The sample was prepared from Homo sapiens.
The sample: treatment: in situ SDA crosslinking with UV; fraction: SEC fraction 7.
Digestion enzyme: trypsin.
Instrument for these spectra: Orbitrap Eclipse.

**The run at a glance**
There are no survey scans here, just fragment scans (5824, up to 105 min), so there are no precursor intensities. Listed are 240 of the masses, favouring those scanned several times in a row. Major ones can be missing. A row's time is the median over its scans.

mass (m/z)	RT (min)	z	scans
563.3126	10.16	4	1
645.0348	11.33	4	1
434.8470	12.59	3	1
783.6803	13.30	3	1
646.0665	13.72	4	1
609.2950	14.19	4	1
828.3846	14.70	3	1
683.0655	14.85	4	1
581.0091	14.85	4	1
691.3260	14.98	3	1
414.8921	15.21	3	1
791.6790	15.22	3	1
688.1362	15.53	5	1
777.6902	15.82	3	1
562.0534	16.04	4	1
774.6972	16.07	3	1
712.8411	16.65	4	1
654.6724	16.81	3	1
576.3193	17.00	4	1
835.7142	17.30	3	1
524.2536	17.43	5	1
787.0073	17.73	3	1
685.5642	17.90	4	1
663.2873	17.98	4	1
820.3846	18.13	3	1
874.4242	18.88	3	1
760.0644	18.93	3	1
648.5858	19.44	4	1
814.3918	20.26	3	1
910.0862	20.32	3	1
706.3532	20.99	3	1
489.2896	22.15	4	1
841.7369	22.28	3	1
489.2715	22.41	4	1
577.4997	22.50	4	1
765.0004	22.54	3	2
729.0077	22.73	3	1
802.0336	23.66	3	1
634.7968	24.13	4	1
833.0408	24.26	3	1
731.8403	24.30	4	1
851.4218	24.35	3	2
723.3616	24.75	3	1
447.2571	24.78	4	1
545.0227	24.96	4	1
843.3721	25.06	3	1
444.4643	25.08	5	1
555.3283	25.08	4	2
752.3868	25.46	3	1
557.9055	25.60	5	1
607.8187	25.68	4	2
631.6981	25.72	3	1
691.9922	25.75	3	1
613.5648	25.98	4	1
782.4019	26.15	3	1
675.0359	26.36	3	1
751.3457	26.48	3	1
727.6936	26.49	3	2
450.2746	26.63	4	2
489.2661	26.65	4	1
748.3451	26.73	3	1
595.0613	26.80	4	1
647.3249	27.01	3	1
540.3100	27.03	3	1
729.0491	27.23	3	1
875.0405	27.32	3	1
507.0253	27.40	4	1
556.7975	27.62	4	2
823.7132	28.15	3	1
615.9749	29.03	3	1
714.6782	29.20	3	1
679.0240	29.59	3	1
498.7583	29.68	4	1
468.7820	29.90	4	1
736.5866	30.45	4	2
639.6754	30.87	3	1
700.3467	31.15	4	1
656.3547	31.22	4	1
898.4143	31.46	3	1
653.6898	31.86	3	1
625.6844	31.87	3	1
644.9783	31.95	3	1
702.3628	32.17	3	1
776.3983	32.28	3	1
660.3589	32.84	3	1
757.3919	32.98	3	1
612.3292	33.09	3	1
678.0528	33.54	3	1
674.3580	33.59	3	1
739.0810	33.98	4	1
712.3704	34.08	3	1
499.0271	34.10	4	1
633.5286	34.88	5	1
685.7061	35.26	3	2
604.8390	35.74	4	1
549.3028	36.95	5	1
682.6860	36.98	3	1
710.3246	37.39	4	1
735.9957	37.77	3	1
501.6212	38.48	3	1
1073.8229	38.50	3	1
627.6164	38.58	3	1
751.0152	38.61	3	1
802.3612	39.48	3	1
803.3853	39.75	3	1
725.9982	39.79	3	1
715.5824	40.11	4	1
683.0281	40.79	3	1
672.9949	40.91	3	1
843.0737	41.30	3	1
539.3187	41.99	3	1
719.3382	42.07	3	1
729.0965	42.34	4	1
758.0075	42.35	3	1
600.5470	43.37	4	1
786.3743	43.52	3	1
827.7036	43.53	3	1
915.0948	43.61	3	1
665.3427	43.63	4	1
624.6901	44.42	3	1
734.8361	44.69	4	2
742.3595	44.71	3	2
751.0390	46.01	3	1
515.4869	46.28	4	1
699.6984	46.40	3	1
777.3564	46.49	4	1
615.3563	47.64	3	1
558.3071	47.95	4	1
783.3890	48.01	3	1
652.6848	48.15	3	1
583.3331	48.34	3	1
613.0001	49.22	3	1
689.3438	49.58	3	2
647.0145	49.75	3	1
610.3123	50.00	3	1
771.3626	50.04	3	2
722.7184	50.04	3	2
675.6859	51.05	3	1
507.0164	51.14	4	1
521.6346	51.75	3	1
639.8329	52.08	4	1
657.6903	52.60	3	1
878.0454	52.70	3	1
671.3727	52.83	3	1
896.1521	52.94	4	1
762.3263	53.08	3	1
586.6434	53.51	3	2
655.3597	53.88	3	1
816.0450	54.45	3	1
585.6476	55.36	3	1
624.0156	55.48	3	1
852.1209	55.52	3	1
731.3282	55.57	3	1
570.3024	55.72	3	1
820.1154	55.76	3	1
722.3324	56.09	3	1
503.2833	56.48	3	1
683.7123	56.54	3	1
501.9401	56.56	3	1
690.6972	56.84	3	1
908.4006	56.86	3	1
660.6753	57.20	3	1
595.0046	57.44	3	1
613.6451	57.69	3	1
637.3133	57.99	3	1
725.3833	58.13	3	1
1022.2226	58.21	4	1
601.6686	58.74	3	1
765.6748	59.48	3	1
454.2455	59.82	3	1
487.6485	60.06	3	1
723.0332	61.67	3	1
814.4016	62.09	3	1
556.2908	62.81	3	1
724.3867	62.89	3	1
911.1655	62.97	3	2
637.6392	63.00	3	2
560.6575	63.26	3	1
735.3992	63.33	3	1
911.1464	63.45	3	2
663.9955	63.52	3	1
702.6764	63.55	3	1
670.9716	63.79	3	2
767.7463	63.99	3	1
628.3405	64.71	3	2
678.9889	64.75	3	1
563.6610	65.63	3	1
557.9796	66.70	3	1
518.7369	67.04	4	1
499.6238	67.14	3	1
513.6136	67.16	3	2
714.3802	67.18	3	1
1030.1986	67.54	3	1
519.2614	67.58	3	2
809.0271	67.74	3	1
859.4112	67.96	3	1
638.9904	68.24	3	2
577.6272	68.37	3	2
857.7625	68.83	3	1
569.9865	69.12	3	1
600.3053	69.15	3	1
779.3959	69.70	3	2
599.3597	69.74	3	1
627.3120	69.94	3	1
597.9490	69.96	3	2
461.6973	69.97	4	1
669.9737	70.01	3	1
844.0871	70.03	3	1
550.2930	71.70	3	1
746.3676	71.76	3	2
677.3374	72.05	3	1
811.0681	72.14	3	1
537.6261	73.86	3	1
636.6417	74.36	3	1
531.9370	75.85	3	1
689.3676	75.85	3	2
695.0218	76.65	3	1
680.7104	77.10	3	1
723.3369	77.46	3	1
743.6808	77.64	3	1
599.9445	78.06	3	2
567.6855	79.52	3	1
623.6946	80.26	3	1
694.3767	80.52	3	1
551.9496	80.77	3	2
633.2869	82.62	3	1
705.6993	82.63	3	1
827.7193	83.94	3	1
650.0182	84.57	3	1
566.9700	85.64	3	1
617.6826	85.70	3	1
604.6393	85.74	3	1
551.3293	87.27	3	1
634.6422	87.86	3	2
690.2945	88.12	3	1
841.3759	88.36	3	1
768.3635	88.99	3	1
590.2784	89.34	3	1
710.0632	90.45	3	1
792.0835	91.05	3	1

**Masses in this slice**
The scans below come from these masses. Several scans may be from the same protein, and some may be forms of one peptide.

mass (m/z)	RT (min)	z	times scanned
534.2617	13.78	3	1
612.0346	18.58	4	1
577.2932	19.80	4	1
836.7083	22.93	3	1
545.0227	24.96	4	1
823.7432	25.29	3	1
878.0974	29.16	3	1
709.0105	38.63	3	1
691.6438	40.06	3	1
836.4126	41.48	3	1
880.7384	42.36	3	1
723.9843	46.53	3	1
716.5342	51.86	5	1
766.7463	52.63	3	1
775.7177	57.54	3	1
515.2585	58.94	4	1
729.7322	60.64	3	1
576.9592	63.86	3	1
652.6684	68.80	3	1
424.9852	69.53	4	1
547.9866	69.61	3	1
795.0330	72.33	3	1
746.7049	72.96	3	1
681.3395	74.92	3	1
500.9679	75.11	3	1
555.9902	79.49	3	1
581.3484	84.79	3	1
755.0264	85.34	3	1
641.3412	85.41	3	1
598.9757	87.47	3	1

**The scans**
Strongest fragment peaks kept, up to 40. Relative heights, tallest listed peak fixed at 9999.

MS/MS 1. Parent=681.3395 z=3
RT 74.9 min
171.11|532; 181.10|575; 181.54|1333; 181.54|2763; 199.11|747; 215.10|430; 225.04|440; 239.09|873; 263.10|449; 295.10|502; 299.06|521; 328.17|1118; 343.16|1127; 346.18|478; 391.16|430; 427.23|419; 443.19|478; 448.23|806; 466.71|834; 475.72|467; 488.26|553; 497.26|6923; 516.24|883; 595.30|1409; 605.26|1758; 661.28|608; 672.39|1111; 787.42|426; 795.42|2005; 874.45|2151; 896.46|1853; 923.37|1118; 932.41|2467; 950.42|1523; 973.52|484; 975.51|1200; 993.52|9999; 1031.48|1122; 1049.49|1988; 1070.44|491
What each peak is:
internal PT-CO 171.11
internal PT-H2O 181.10
internal PT 199.11
b2 215.10
internal FD 263.10
internal PFT-H2O 328.17
b3 343.16
internal PFT 346.18
internal DQF 391.16
y3 448.23
y8-H2O²⁺ 488.26
y8²⁺ 497.26
y4 595.30
b5 605.26
y6 795.42
y7 896.46
b8-H2O 932.41
b8 950.42
y8-H2O 975.51
y8 993.52
b9-H2O 1031.48
b9 1049.49
Best match: VDQFDPFTVPTISFIC[+57.0215]R
Match confidence: almost certain

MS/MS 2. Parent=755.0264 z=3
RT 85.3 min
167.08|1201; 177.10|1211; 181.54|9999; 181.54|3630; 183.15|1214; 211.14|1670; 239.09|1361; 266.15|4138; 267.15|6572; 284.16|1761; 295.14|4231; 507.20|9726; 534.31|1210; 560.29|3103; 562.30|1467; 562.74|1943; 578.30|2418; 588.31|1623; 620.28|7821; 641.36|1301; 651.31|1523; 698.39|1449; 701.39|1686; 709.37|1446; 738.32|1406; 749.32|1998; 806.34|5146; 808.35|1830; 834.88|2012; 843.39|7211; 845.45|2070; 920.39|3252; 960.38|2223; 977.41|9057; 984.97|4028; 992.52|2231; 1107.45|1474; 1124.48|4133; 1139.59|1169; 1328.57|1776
What each peak is:
internal PL-CO 183.15
internal PL 211.14
internal PSV-H2O 266.15
a2 267.15
internal PSV 284.16
b2 295.14
y4 507.20
b5-H2O 560.29
internal PLFGF 562.30
y10²⁺ 562.74
b5 578.30
y5 620.28
internal PSVPLF 641.36
internal PLFGFF 709.37
y13²⁺ 738.32
y6 749.32
y7 806.34
y15-NH3²⁺ 834.88
y15²⁺ 843.39
y8 920.39
y9-NH3 960.38
y9 977.41
y18²⁺ 984.97
b9 992.52
y10-NH3 1107.45
y10 1124.48
b10 1139.59
y12 1328.57
Best match: FFPSVPLFGFFGNGEIGC[+57.0215]DR
Match confidence: almost certain

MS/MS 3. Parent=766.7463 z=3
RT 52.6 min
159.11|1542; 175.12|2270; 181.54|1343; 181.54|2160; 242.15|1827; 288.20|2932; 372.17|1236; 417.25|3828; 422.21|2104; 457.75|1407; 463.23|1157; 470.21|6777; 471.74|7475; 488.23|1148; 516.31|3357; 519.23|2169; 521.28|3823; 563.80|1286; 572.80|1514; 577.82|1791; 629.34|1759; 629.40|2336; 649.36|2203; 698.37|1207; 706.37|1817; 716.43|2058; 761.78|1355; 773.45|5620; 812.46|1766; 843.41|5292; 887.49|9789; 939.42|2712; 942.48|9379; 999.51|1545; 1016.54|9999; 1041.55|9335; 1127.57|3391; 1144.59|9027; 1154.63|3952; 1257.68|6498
What each peak is:
y1 175.12
internal IQ 242.15
y2 288.20
b3 372.17
y3 417.25
b7²⁺ 422.21
b8-NH3²⁺ 463.23
b8²⁺ 471.74
y4 516.31
b4 519.23
b9²⁺ 521.28
y10-H2O²⁺ 563.80
y10²⁺ 572.80
b10²⁺ 577.82
y11²⁺ 629.34
y5 629.40
b12²⁺ 706.37
y6 716.43
y7 773.45
b7 843.41
y8 887.49
b8 942.48
y9-NH3 999.51
y9 1016.54
b9 1041.55
y10-NH3 1127.57
y10 1144.59
b10 1154.63
y11 1257.68
Best match: YAHFPINVVIQENGSLVEIR
Match confidence: almost certain

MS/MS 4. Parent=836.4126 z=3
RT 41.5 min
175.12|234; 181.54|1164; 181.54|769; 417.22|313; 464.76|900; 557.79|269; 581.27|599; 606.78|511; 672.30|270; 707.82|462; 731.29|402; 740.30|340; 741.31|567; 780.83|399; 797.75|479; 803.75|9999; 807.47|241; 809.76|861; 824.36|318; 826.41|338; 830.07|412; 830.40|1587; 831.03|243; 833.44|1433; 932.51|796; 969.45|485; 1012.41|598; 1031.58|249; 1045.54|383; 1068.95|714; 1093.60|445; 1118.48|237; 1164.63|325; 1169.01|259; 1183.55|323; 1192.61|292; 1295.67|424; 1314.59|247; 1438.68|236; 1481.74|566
What each peak is:
y1 175.12
b9-H3PO4²⁺ 464.76
b11-H3PO4²⁺ 557.79
b11²⁺ 606.78
b12²⁺ 672.30
b13²⁺ 707.82
prec-H3PO4³⁺ 803.75
y7 807.47
prec-H2O³⁺ 830.40
y21-H3PO4²⁺ 1045.54
y10 1093.60
y11 1164.63
y12 1295.67
y14 1481.74
Best match: RYAGALRAS[+79.9663]GEMASAQYITAALR
Match confidence: highly likely

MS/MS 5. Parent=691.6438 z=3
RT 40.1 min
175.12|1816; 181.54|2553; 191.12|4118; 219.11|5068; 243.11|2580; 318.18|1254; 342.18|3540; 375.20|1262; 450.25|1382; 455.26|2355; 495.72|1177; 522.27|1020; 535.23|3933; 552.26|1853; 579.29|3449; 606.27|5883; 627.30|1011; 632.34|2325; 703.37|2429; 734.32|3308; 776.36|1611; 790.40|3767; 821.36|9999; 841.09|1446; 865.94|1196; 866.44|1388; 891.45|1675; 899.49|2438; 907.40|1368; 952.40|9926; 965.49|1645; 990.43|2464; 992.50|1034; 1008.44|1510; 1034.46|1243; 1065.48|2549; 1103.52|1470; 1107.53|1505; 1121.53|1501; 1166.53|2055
What each peak is:
y1 175.12
a2 191.12
b2 219.11
b3 318.18
y3 375.20
y4 535.23
y5 606.27
y6 734.32
b8 776.36
y7 821.36
b9 907.40
y8 952.40
b10-H2O 990.43
b10 1008.44
y9 1065.48
b11-H2O 1103.52
b11 1121.53
y10 1166.53
Best match: AFVDSGAQMTIMSQAC[+57.0215]AER
Match confidence: almost certain

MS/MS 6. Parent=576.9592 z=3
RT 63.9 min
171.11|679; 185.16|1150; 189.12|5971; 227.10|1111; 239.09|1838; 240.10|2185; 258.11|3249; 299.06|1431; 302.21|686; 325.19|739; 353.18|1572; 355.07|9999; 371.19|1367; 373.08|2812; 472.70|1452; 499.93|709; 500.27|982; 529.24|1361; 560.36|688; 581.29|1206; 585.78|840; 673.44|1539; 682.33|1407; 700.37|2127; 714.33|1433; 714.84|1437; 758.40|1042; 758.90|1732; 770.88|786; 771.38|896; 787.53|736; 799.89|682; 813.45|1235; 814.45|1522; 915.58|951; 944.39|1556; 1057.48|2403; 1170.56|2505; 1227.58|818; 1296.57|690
What each peak is:
y2-H2O 171.11
y2 189.12
b2-H2O 240.10
b2 258.11
y3 302.21
b3-H2O 353.18
b3 371.19
b12²⁺ 714.33
b12²⁺ iso1 714.84
b13²⁺ 770.88
b13²⁺ iso1 771.38
b11-H2O 1296.57
Best match: EQLPESAYMHQLLGL
Match confidence: highly likely

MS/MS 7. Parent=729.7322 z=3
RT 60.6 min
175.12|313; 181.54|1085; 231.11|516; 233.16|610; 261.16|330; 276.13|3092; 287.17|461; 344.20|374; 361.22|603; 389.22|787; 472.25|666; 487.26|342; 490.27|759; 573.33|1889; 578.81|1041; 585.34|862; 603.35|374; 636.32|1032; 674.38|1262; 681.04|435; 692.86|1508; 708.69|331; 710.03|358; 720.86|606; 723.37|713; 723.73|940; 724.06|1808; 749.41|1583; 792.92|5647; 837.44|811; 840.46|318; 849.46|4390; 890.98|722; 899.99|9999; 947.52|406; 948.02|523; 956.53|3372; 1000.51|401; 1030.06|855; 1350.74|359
What each peak is:
y1 175.12
internal FL-CO 233.16
internal FL 261.16
b3 276.13
y5²⁺ 287.17
a4 361.22
b4 389.22
b5-H2O 472.25
b5 490.27
y5 573.33
y9²⁺ 578.81
b6-H2O 585.34
b6 603.35
y10²⁺ 636.32
y6 674.38
y11²⁺ 692.86
prec-H2O³⁺ 723.73
prec-NH3³⁺ 724.06
y12²⁺ 749.41
y13²⁺ 792.92
y7 837.44
y14-H2O²⁺ 840.46
y14²⁺ 849.46
y15-H2O²⁺ 890.98
y15²⁺ 899.99
y16-H2O²⁺ 947.52
y16-NH3²⁺ 948.02
y16²⁺ 956.53
y8 1000.51
y17²⁺ 1030.06
b12 1350.74
Best match: GAFLTLSILDRYYTPTISR
Match confidence: almost certain

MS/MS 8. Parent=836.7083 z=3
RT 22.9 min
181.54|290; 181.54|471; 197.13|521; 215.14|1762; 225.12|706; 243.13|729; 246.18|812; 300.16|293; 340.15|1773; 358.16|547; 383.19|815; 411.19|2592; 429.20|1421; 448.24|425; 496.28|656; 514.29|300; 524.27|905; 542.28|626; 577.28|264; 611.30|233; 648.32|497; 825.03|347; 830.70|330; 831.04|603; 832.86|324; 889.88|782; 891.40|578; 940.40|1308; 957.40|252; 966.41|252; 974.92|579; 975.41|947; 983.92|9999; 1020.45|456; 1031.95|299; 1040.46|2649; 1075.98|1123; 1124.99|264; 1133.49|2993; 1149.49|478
What each peak is:
a2 215.14
b2-H2O 225.12
b2 243.13
y2 246.18
internal LDA 300.16
b3-H2O 340.15
b3 358.16
b4-H2O 411.19
b4 429.20
y4 448.24
a5 514.29
b5-H2O 524.27
b5 542.28
y5 577.28
b6-H2O 611.30
y6 648.32
prec-H2O³⁺ 830.70
prec-NH3³⁺ 831.04
y14²⁺ 832.86
y15²⁺ 889.88
y8 891.40
y16²⁺ 940.40
y17-H2O²⁺ 974.92
y17-NH3²⁺ 975.41
y17²⁺ 983.92
y9 1020.45
y18-NH3²⁺ 1031.95
y18²⁺ 1040.46
y19²⁺ 1075.98
y20-NH3²⁺ 1124.99
y20²⁺ 1133.49
y10 1149.49
Best match: ELDAISTNEEEKEENEAESDVK
Match confidence: almost certain

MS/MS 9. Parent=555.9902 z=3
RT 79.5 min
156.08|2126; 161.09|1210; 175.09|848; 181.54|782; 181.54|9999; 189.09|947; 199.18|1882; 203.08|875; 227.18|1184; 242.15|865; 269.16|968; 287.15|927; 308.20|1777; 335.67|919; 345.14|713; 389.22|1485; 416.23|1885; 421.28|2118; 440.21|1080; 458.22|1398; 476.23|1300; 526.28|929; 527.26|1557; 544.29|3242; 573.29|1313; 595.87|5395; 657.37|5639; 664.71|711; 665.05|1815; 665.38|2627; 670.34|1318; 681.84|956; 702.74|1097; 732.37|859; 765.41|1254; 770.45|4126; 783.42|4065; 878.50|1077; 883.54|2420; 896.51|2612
What each peak is:
y1 156.08
a2 161.09
b2 189.09
internal II-CO 199.18
internal II 227.18
internal LQ 242.15
y2 269.16
internal IPP 308.20
b4-H2O 345.14
internal LQF 389.22
y3 416.23
internal IPPI 421.28
b5-H2O 458.22
b5 476.23
y4-H2O 526.28
y4-NH3 527.26
y4 544.29
b6 573.29
y10²⁺ 595.87
y5 657.37
b7 670.34
b8-H2O 765.41
y6 770.45
b8 783.42
b9-H2O 878.50
y7 883.54
b9 896.51
Best match: TSSSIPPIILLQFLH
Match confidence: almost certain

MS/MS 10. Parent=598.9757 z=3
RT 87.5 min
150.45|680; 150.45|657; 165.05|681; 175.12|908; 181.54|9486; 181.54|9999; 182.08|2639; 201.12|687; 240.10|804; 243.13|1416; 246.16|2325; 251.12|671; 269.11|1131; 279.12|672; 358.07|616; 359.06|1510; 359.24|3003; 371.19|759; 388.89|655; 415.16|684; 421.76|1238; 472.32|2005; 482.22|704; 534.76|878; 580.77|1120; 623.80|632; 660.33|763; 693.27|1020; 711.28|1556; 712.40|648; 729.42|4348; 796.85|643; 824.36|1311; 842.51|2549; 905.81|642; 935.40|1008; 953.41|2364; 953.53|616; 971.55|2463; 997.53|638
What each peak is:
y1 175.12
internal IE 243.13
y2 246.16
a2 251.12
b2 279.12
y3 359.24
internal IEQ 371.19
y7²⁺ 421.76
y4 472.32
b6-H2O 693.27
b6 711.28
y6-NH3 712.40
y6 729.42
b7 824.36
y7 842.51
b8-H2O 935.40
b8 953.41
y8 971.55
Best match: MFETMAIEIEQLLAR
Match confidence: almost certain

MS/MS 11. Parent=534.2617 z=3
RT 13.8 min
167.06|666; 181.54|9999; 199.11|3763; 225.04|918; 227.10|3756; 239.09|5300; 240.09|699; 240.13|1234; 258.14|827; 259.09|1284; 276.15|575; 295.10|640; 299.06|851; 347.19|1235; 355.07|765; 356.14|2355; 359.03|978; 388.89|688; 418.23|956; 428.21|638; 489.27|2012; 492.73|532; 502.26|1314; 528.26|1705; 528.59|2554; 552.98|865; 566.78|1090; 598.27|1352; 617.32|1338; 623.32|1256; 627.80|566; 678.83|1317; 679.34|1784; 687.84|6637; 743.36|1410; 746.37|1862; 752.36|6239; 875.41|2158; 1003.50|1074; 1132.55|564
What each peak is:
a2 199.11
b2 227.10
y2-H2O 258.14
internal EE 259.09
y2 276.15
y3 347.19
b3 356.14
y4 418.23
b7²⁺ 428.21
y5 489.27
b8²⁺ 492.73
y9²⁺ 502.26
prec-H2O³⁺ 528.26
prec-NH3³⁺ 528.59
y10²⁺ 566.78
b5 598.27
y6 617.32
y11²⁺ 623.32
b11²⁺ 627.80
y12-H2O²⁺ 678.83
y12-H2O²⁺ iso1 679.34
y12²⁺ 687.84
y13-H2O²⁺ 743.36
y7 746.37
y13²⁺ 752.36
y8 875.41
y9 1003.50
y10 1132.55
Best match: PEEIEKEEQAAAEK
Match confidence: almost certain

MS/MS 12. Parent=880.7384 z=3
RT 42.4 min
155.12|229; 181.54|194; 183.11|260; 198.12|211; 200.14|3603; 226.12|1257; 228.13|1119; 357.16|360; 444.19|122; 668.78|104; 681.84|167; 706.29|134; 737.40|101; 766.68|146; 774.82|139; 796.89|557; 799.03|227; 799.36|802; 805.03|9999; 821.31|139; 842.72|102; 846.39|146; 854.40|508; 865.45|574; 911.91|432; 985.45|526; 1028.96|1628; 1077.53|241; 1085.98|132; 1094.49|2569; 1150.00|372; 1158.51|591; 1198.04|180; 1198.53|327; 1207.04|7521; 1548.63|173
What each peak is:
internal PQ-CO 198.12
a2 200.14
internal PQ 226.12
b2 228.13
internal PQM 357.16
internal PQMS 444.19
y11²⁺ 681.84
internal PQMSFD 706.29
y6 737.40
y13²⁺ 796.89
y20³⁺ 805.03
y21³⁺ 842.72
y14²⁺ 854.40
y7 865.45
y15²⁺ 911.91
y16²⁺ 985.45
y17²⁺ 1028.96
y9 1077.53
y18-NH3²⁺ 1085.98
y18²⁺ 1094.49
y19-NH3²⁺ 1150.00
y19²⁺ 1158.51
y20-H2O²⁺ 1198.04
y20-NH3²⁺ 1198.53
y20²⁺ 1207.04
Best match: NIPQMSFDDTEREPDQTFSLNR
Match confidence: almost certain

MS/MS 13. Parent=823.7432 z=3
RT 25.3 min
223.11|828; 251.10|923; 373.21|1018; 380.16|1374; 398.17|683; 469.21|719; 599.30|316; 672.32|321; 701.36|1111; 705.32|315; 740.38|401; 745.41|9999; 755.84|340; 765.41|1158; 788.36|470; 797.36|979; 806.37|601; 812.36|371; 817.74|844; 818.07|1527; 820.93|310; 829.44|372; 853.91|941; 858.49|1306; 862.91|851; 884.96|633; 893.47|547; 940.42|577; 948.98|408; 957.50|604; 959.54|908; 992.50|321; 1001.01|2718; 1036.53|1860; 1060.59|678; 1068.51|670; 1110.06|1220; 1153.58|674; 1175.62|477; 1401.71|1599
What each peak is:
a2 223.11
b2 251.10
y7²⁺ 373.21
b3-H2O 380.16
b3 398.17
b4 469.21
internal PSTELA 599.30
y13²⁺ 701.36
b12²⁺ 705.32
y20³⁺ 740.38
y7 745.41
b13²⁺ 755.84
y14²⁺ 765.41
b14-H2O²⁺ 797.36
b14²⁺ 806.37
b7 812.36
prec-H2O³⁺ 817.74
prec-NH3³⁺ 818.07
y15-NH3²⁺ 820.93
y15²⁺ 829.44
b15-H2O²⁺ 853.91
y8 858.49
b15²⁺ 862.91
y16-NH3²⁺ 884.96
y16²⁺ 893.47
b8 940.42
y17-NH3²⁺ 948.98
y17²⁺ 957.50
y9 959.54
y18-NH3²⁺ 992.50
y18²⁺ 1001.01
y19²⁺ 1036.53
y10 1060.59
b9 1068.51
y20²⁺ 1110.06
y21²⁺ 1153.58
y11 1175.62
y13 1401.71
Best match: YSFASQQQKPEDTTIPSTELAK
Match confidence: almost certain

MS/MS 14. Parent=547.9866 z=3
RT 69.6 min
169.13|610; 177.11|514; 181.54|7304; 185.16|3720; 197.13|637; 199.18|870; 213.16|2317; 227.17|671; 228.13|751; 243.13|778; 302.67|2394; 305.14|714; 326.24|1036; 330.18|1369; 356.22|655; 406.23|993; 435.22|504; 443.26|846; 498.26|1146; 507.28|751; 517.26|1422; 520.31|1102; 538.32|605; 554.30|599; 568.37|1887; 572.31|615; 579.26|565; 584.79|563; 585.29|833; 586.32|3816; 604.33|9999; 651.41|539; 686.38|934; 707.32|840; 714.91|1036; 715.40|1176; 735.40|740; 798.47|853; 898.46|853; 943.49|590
What each peak is:
a2 185.16
internal LL-CO 199.18
b2 213.16
internal LL 227.17
internal LE 243.13
y6²⁺ 302.67
b3 326.24
internal LLE 356.22
y4 406.23
y5 507.28
b5 568.37
y6-H2O 586.32
y6 604.33
y13²⁺ 715.40
y9-H2O 943.49
Best match: LVLLELN[-17.0265]FLPTTGTK
Match confidence: about even

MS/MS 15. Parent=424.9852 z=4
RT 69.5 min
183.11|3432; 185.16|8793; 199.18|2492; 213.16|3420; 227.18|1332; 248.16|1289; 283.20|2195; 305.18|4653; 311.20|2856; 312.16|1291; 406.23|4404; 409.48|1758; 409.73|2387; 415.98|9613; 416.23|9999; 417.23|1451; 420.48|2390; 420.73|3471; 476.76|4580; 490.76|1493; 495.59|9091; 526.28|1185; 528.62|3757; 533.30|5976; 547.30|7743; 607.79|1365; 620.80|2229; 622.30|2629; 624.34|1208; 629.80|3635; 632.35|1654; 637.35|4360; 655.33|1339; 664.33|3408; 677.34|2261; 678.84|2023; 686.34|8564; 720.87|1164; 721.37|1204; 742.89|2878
What each peak is:
a2 185.16
b2 213.16
y2 248.16
y3 305.18
y4 406.23
prec-H2O⁴⁺ 420.48
prec-NH3⁴⁺ 420.73
y11-H2O²⁺ 620.80
y11²⁺ 629.80
y12-H2O²⁺ 677.34
y12²⁺ 686.34
y13²⁺ 742.89
Best match: LVLLELNFLPTTGTK plus a calcium ion in place of two protons (+37.947 Da), site not determined
Match confidence: about even

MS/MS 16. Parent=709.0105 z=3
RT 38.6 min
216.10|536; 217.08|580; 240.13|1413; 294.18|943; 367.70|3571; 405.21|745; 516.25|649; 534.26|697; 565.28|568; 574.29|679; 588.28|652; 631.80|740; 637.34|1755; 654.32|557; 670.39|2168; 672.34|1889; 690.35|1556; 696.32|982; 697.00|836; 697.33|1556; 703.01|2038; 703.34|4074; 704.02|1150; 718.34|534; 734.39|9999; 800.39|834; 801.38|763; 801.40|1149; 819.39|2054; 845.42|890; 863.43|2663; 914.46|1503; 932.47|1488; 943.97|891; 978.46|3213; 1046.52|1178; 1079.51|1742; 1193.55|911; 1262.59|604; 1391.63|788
What each peak is:
internal NT 216.10
internal TD 217.08
b2-H2O 240.13
y2 294.18
y6²⁺ 367.70
b3 405.21
b4-H2O 516.25
b4 534.26
b10-H2O²⁺ 565.28
b10²⁺ 574.29
y10-H2O²⁺ 588.28
b11²⁺ 631.80
y5 637.34
y6-CH4SO 670.39
b6-H2O 672.34
b6 690.35
b12²⁺ 696.32
prec-H2O³⁺ 703.01
prec-NH3³⁺ 703.34
y12²⁺ 718.34
y6 734.39
b7-H2O 801.38
b7 819.39
y7-H2O 845.42
y7 863.43
b8-H2O 914.46
b8 932.47
y8 978.46
b9 1046.52
y9 1079.51
y10 1193.55
b11 1262.59
b12 1391.63
Best match: EKFEGVELNTDEPPM[+15.9949]VFK
Match confidence: almost certain

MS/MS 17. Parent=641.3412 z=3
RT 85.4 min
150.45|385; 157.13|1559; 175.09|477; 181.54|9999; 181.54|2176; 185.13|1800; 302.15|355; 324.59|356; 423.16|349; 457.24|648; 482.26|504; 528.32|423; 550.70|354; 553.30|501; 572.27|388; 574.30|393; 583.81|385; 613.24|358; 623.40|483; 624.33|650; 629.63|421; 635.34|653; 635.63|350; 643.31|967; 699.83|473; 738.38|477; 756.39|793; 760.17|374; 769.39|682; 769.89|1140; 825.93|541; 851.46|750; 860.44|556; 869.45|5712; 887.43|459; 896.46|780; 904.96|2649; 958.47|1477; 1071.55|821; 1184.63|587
What each peak is:
a2 157.13
b2 185.13
y3 457.24
y4 572.27
b11²⁺ 583.81
prec-H2O³⁺ 635.34
y5 643.31
b7 738.38
y6 756.39
y13²⁺ 769.39
y13²⁺ iso1 769.89
y14²⁺ 825.93
b8 851.46
y15-H2O²⁺ 860.44
y15²⁺ 869.45
y7 887.43
y16²⁺ 904.96
y8 958.47
y9 1071.55
y10 1184.63
Best match: IASITDHLIAMLADYFK
Match confidence: almost certain

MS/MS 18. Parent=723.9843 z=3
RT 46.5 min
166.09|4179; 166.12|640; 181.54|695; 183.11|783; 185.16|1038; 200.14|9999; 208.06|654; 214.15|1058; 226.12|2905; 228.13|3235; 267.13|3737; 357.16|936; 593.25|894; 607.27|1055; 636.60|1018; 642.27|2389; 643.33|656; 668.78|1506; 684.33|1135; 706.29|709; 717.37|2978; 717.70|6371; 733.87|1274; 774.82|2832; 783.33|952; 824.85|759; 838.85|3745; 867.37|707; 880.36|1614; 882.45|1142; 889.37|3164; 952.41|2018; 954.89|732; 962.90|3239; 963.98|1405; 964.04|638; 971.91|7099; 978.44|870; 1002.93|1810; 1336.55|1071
Relative to scan 12, the neutral mass is about 470.26 Da lighter. Recurring here: scan 12's b2. Moved by the same mass, divided by the ion's charge: that scan's y6 to 267.13 (y2 here), y9 to 607.27 (y5 here), y20²⁺ to 971.91 (y16²⁺ here).
What each peak is:
y1 166.09
a2 200.14
internal PQ 226.12
b2 228.13
y2 267.13
internal PQM 357.16
y5 607.27
internal PQMSFD 706.29
b16²⁺ 952.41
y16-H2O²⁺ 962.90
y16²⁺ 971.91
b17²⁺ 1002.93
Best match: NIPQMSFDDTEREPDQTF
Match confidence: about even

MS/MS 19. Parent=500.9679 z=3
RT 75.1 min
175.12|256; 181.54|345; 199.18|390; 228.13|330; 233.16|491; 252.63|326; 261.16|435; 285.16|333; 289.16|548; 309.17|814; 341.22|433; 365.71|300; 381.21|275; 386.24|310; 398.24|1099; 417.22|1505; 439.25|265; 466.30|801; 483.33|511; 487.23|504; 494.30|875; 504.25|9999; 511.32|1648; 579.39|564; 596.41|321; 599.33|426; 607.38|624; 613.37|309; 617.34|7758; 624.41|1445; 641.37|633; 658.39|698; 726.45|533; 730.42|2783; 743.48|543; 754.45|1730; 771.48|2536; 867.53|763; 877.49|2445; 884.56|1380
What each peak is:
y1 175.12
internal LN 228.13
internal LF-CO 233.16
y4²⁺ 252.63
internal LF 261.16
internal GLN 285.16
y2 289.16
y5²⁺ 309.17
internal LNL 341.22
y6²⁺ 365.71
b4-NH3 381.21
b4 398.24
y3 417.22
y7²⁺ 439.25
a5 483.33
y4-NH3 487.23
b5-NH3 494.30
y4 504.25
b5 511.32
a6 596.41
y5-H2O 599.33
b6-NH3 607.38
y5 617.34
b6 624.41
y6 730.42
a7 743.48
b7-NH3 754.45
b7 771.48
b8-NH3 867.53
y7 877.49
b8 884.56
Best match: LGLNLLFLLSQNR
Match confidence: almost certain

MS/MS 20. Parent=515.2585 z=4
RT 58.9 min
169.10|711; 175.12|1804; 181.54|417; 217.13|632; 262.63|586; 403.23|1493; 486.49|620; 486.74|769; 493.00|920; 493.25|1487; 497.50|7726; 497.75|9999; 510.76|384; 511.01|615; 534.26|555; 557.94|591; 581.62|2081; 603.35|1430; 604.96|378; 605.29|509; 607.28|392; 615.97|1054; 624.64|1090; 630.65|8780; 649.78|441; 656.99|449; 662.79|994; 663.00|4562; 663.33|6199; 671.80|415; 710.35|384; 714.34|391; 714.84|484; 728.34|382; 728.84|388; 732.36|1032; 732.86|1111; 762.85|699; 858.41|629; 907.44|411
What each peak is: none made
Best match: unassigned

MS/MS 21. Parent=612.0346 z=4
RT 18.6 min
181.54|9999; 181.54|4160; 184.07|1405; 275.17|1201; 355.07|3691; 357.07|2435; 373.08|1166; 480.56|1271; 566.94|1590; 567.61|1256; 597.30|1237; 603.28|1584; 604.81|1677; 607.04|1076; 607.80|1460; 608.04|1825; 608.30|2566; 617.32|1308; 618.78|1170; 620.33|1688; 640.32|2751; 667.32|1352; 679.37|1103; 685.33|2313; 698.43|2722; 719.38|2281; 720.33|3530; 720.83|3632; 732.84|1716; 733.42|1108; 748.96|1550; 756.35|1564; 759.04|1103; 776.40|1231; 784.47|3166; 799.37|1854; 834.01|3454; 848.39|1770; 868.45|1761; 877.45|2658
What each peak is:
y2 275.17
y13³⁺ 480.56
internal PHGPVD 603.28
y12²⁺ 640.32
b6-H2O 667.32
b6 685.33
y13²⁺ 720.33
y13²⁺ iso1 720.83
y15²⁺ 799.37
b7 848.39
y8 877.45
Best match: SHLM[+15.9949]SLYSAC[+57.0215]SSEVPHGPVDQK
Match confidence: highly likely

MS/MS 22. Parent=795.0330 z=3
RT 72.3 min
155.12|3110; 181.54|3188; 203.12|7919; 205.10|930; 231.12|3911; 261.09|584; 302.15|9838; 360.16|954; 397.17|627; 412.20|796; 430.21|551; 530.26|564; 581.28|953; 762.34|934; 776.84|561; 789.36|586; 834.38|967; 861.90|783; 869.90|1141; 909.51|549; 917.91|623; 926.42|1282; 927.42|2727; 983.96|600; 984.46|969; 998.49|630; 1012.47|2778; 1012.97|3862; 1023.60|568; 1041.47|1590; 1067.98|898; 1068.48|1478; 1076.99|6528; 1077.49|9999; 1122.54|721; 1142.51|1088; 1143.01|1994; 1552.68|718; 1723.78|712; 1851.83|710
What each peak is:
a2 203.12
y1 205.10
b2 231.12
internal ME 261.09
y2 302.15
b3 360.16
y3-H2O 412.20
y3 430.21
b5 530.26
prec-NH3³⁺ 789.36
y13²⁺ 834.38
y14²⁺ 869.90
y15²⁺ 927.42
y16²⁺ 983.96
y16²⁺ iso1 984.46
y17²⁺ 1012.47
y17²⁺ iso1 1012.97
b18²⁺ 1041.47
y18-H2O²⁺ 1067.98
y18-NH3²⁺ 1068.48
y18²⁺ 1076.99
y18²⁺ iso1 1077.49
y19²⁺ 1142.51
y19²⁺ iso1 1143.01
Best match: VMEGLDAFDDLMQHTHIQPW
Match confidence: almost certain

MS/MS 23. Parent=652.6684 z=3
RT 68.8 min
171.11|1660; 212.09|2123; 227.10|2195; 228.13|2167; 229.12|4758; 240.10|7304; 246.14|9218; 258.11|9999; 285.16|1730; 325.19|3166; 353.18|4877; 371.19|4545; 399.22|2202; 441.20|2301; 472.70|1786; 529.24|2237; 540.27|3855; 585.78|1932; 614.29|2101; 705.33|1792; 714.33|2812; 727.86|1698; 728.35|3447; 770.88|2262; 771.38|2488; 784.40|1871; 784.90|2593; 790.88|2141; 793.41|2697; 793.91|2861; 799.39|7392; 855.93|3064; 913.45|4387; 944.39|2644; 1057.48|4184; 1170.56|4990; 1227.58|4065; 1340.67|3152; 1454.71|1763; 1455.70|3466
Relative to scan 6, the neutral mass is about 227.13 Da heavier. Recurring here: scan 6's b2, b3, b12²⁺ and b13²⁺.
What each peak is:
internal LG 171.11
internal PE 227.10
y2-H2O 228.13
y2-NH3 229.12
b2-H2O 240.10
y2 246.14
b2 258.11
internal GLN 285.16
b3-H2O 353.18
b3 371.19
y4-NH3 399.22
b12-H2O²⁺ 705.33
b12²⁺ 714.33
b13²⁺ 770.88
b13²⁺ iso1 771.38
y14-H2O²⁺ 784.40
y14-NH3²⁺ 784.90
y14²⁺ 793.41
y14²⁺ iso1 793.91
b14²⁺ 799.39
b15²⁺ 855.93
Best match: EQLPESAYMHQLLGLNL
Match confidence: highly likely

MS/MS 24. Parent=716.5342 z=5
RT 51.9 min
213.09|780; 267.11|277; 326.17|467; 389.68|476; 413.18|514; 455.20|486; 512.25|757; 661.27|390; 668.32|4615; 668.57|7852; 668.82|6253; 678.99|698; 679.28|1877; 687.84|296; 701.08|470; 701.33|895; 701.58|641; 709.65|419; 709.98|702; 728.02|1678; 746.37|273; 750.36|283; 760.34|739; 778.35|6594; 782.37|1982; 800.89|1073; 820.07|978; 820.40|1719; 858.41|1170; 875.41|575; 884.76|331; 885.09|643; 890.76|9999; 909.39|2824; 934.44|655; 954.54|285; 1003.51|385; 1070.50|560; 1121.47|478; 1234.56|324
Against scan 11, this peptide measures about 1977.87 Da heavier. Shared peaks include scan 11's y7, y8, y9 and y12²⁺.
What each peak is:
internal PD 213.09
b2 267.11
internal PDL 326.17
b6²⁺ 389.68
internal PWE 413.18
b7²⁺ 455.20
internal PWEV 512.25
b5-H2O 661.27
y17³⁺ 678.99
b5 679.28
y12²⁺ 687.84
y18³⁺ 728.02
y7 746.37
a6 750.36
b6-H2O 760.34
b6 778.35
y19³⁺ 782.37
y14²⁺ 800.89
y20³⁺ 820.07
y20³⁺ iso1 820.40
y15²⁺ 858.41
y8 875.41
y22³⁺ 890.76
b7 909.39
y23³⁺ 934.44
y9 1003.51
b9 1121.47
b10 1234.56
Best match: EHPWEVMPDLYFYRDPEEIEKEEQAAAEK
Match confidence: almost certain

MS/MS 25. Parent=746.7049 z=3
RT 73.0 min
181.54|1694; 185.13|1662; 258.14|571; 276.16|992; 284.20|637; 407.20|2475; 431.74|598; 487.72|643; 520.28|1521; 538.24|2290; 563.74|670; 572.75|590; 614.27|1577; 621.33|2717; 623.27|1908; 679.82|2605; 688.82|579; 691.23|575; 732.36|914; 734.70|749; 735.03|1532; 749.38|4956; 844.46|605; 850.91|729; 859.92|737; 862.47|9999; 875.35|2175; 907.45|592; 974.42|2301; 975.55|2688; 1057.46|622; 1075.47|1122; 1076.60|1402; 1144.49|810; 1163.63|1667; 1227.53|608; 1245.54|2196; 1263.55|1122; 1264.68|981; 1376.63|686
What each peak is:
internal LA 185.13
y7²⁺ 431.74
b9²⁺ 487.72
b10²⁺ 538.24
b11-H2O²⁺ 572.75
b12-H2O²⁺ 623.27
b13-H2O²⁺ 679.82
b13²⁺ 688.82
y7-H2O 844.46
y7 862.47
b9 974.42
y8 975.55
b10-H2O 1057.46
b10 1075.47
y9 1076.60
b11-H2O 1144.49
y10 1163.63
b12-H2O 1245.54
b12 1263.55
y11 1264.68
b13 1376.63
Best match: SCLENSSRPTSTIWVSMLAR
Match confidence: more likely than not

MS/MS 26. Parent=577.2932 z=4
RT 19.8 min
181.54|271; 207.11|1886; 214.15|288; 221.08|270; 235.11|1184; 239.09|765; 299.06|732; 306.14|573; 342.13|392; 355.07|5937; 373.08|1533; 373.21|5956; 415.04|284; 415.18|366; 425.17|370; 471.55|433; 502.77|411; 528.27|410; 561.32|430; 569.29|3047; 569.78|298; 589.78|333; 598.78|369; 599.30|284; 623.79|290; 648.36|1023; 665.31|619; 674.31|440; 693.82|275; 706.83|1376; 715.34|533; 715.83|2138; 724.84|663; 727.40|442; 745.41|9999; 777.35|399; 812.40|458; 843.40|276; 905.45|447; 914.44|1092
Compared with scan 13, the neutral mass is about 163.06 Da lighter. The peaks in common include that scan's y7 and y7²⁺. Moved by the same mass, divided by the ion's charge: that scan's b3 to 235.11 (b2 here), b4 to 306.14 (b3 here), b8 to 777.35 (b7 here), b9 to 905.45 (b8 here), b12²⁺ to 623.79 (b11²⁺ here).
What each peak is:
a2 207.11
b2 235.11
b3 306.14
internal PED 342.13
y7²⁺ 373.21
internal PSTE 415.18
internal PSTEL 528.27
y5 561.32
internal PSTELA 599.30
b11²⁺ 623.79
y6 648.36
b12-H2O²⁺ 665.31
b12²⁺ 674.31
b13-H2O²⁺ 715.83
b13²⁺ 724.84
y7-H2O 727.40
y7 745.41
b7 777.35
b8 905.45
Best match: SFASQQQKPEDTTIPSTELAK
Match confidence: almost certain

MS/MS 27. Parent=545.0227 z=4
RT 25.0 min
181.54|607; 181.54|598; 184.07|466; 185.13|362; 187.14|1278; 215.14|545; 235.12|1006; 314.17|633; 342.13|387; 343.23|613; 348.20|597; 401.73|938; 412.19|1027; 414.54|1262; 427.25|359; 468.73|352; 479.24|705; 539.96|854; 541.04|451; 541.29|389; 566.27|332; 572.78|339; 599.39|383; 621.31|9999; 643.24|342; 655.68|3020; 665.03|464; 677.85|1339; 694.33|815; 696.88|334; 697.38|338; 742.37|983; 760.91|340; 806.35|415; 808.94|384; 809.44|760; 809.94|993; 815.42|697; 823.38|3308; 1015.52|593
What each peak is:
b2 235.12
internal PED 342.13
y3 343.23
b3 348.20
b7²⁺ 412.19
y10³⁺ 414.54
b8²⁺ 468.73
b4 479.24
b5 566.27
y9²⁺ 572.78
y5 599.39
y10²⁺ 621.31
internal PEDWD 643.24
y11²⁺ 677.85
b6 694.33
y6-NH3 697.38
y12²⁺ 742.37
b7-NH3 806.35
b7 823.38
y8 1015.52
Best match: PHLMSQELPEDWDKQPVK
Match confidence: almost certain

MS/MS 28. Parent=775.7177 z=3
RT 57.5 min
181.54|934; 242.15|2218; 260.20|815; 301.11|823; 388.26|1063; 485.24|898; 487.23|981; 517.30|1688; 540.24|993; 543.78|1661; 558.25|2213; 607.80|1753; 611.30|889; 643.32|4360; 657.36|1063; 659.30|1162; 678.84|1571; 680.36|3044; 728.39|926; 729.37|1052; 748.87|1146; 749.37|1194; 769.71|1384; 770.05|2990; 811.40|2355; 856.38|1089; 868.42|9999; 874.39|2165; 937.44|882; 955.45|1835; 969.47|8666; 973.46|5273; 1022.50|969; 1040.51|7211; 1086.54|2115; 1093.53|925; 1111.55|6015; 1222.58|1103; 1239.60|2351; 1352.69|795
What each peak is:
internal LQ 242.15
y2 260.20
b4-H2O 301.11
y3 388.26
y8²⁺ 485.24
y4 517.30
b7-H2O 540.24
b7 558.25
y11-H2O²⁺ 611.30
b8 659.30
y5 680.36
prec-H2O³⁺ 769.71
prec-NH3³⁺ 770.05
y6 811.40
b11-H2O 856.38
y7 868.42
b11 874.39
b12-H2O 955.45
y8 969.47
b12 973.46
y9-H2O 1022.50
y9 1040.51
b13 1086.54
y10-H2O 1093.53
y10 1111.55
y11-NH3 1222.58
y11 1239.60
y12 1352.69
Best match: SSSGPAATSGAVLQAATGMYEQLK
Match confidence: almost certain

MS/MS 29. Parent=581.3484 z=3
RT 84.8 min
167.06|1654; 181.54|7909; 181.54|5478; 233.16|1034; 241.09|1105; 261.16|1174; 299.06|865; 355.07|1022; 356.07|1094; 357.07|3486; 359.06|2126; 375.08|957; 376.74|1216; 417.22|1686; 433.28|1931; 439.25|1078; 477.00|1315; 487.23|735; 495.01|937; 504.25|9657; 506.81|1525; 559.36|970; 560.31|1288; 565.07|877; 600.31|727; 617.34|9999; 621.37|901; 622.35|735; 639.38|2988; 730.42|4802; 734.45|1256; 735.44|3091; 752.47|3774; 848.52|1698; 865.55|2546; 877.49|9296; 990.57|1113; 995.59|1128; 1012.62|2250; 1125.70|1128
Compared with scan 19, the neutral mass is about 241.14 Da heavier. Shared peaks include scan 19's y3, y4, y5, y6, y7 and y7²⁺. Shifted by that mass: scan 19's b4 to 639.38 (b6 here), b5 to 752.47 (b7 here), b6 to 865.55 (b8 here), b7 to 1012.62 (b9 here), b8 to 1125.70 (b10 here).
What each peak is:
internal LF-CO 233.16
internal LF 261.16
y3 417.22
y7²⁺ 439.25
y4-NH3 487.23
y4 504.25
y5-NH3 600.31
y5 617.34
b6-H2O 621.37
b6-NH3 622.35
b6 639.38
y6 730.42
b7-H2O 734.45
b7-NH3 735.44
b7 752.47
b8-NH3 848.52
b8 865.55
y7 877.49
y8 990.57
b9-NH3 995.59
b9 1012.62
b10 1125.70
Best match: QLLGLNLLFLLSQNR
Match confidence: almost certain

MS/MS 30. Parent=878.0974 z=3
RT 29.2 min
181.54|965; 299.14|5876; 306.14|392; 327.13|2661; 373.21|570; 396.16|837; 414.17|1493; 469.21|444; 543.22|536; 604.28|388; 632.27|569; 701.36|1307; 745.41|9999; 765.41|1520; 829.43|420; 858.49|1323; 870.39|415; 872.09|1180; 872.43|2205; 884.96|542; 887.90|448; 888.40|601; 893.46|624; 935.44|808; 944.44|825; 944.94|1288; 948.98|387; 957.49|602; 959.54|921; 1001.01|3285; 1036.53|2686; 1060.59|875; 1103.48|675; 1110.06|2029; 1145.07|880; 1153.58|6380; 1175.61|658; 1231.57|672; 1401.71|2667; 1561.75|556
Relative to scan 13, the neutral mass is about 163.06 Da heavier. Shared peaks include that scan's y14²⁺, y15²⁺, y16²⁺, y17²⁺, y18²⁺, y19²⁺, y20²⁺ and y21²⁺. Moved by the same mass, divided by the ion's charge: that scan's b2 to 414.17 (b3 here), b4 to 632.27 (b5 here), b8 to 1103.48 (b9 here), b9 to 1231.57 (b10 here), b14²⁺ to 887.90 (b15²⁺ here).
What each peak is:
a2 299.14
internal SFA 306.14
b2 327.13
y7²⁺ 373.21
b3-H2O 396.16
b3 414.17
internal YSFA 469.21
b4-H2O 543.22
a5 604.28
b5 632.27
y13²⁺ 701.36
y7 745.41
y14²⁺ 765.41
y15²⁺ 829.43
y8 858.49
prec-H2O³⁺ 872.09
prec-NH3³⁺ 872.43
y16-NH3²⁺ 884.96
b15²⁺ 887.90
b15²⁺ iso1 888.40
y16²⁺ 893.46
b16-H2O²⁺ 935.44
b16²⁺ 944.44
b16²⁺ iso1 944.94
y17-NH3²⁺ 948.98
y17²⁺ 957.49
y9 959.54
y18²⁺ 1001.01
y19²⁺ 1036.53
y10 1060.59
b9 1103.48
y20²⁺ 1110.06
y21-NH3²⁺ 1145.07
y21²⁺ 1153.58
y11 1175.61
b10 1231.57
y13 1401.71
Best match: YYSFASQQQKPEDTTIPSTELAK
Match confidence: almost certain

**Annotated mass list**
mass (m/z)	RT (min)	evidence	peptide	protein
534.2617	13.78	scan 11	PEEIEKEEQAAAEK	RPSA (or a close relative)
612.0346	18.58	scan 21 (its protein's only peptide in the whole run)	SHLM[+15.9949]SLYSAC[+57.0215]SSEVPHGPVDQK	BAG2 (rests on one peptide)
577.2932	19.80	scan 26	SFASQQQKPEDTTIPSTELAK	PSMD8
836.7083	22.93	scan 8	ELDAISTNEEEKEENEAESDVK	PRIM1
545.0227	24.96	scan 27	PHLMSQELPEDWDKQPVK	P4HB
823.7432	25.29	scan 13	YSFASQQQKPEDTTIPSTELAK	PSMD8
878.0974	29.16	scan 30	YYSFASQQQKPEDTTIPSTELAK	PSMD8
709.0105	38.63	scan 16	EKFEGVELNTDEPPM[+15.9949]VFK	USP14
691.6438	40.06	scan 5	AFVDSGAQMTIMSQAC[+57.0215]AER	DDI2 (or a close relative)
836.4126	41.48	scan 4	RYAGALRAS[+79.9663]GEMASAQYITAALR	USP14
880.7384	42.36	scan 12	NIPQMSFDDTEREPDQTFSLNR	PITHD1
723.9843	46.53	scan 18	NIPQMSFDDTEREPDQTF (uncertain)	PITHD1, if the peptide is right
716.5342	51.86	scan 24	EHPWEVMPDLYFYRDPEEIEKEEQAAAEK	RPSA (or a close relative)
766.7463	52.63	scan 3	YAHFPINVVIQENGSLVEIR	RPL9
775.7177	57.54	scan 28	SSSGPAATSGAVLQAATGMYEQLK	PSMD8
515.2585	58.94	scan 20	unknown	-
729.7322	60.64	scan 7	GAFLTLSILDRYYTPTISR	PSMB2
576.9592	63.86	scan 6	EQLPESAYMHQLLGL	PSMD8
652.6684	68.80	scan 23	EQLPESAYMHQLLGLNL	PSMD8
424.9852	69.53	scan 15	LVLLELNFLPTTGTK + a calcium ion in place of two protons (+37.947 Da) (site open) (only a guess)	PSMD8, if the peptide is right
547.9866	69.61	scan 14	LVLLELN[-17.0265]FLPTTGTK (only a guess)	PSMD8, if the peptide is right
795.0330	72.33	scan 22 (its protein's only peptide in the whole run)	VMEGLDAFDDLMQHTHIQPW	PTGES2 (rests on one peptide)
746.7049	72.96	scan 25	SCLENSSRPTSTIWVSMLAR (uncertain)	POLR2B, if the peptide is right
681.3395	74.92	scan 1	VDQFDPFTVPTISFIC[+57.0215]R	PRIM1
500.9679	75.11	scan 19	LGLNLLFLLSQNR	PSMD8
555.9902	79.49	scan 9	TSSSIPPIILLQFLH	USP14
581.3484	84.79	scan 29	QLLGLNLLFLLSQNR	PSMD8
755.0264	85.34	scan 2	FFPSVPLFGFFGNGEIGC[+57.0215]DR	FBXO22
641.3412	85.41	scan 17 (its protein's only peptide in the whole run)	IASITDHLIAMLADYFK	ARMC8 (rests on one peptide)
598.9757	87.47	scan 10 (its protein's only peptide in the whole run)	MFETMAIEIEQLLAR	GOSR1 (rests on one peptide)

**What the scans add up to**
- Scans 1 and 8: 2 peptides of DNA primase small subunit (PRIM1, P49642). These scans cover residues 339-377 of its 420 residues.
- Scans 4, 9 and 16: 3 peptides of Ubiquitin carboxyl-terminal hydrolase 14 (USP14, P54578). These scans cover residues 13-30, 135-157 and 166-180 of its 494 residues.
- Scans 6, 13, 19, 23, 26, 28, 29 and 30: 8 peptides of 26S proteasome non-ATPase regulatory subunit 8 (PSMD8, P48556). These scans cover residues 76-99, 180-204 and 315-337 of its 350 residues. Scans 14 and 15 may belong here too.
- Scans 11 and 24: 2 peptides of Small ribosomal subunit protein uS2 (RPSA, P08865). These scans cover residues 192-220 of its 295 residues. Each could also come from a close relative.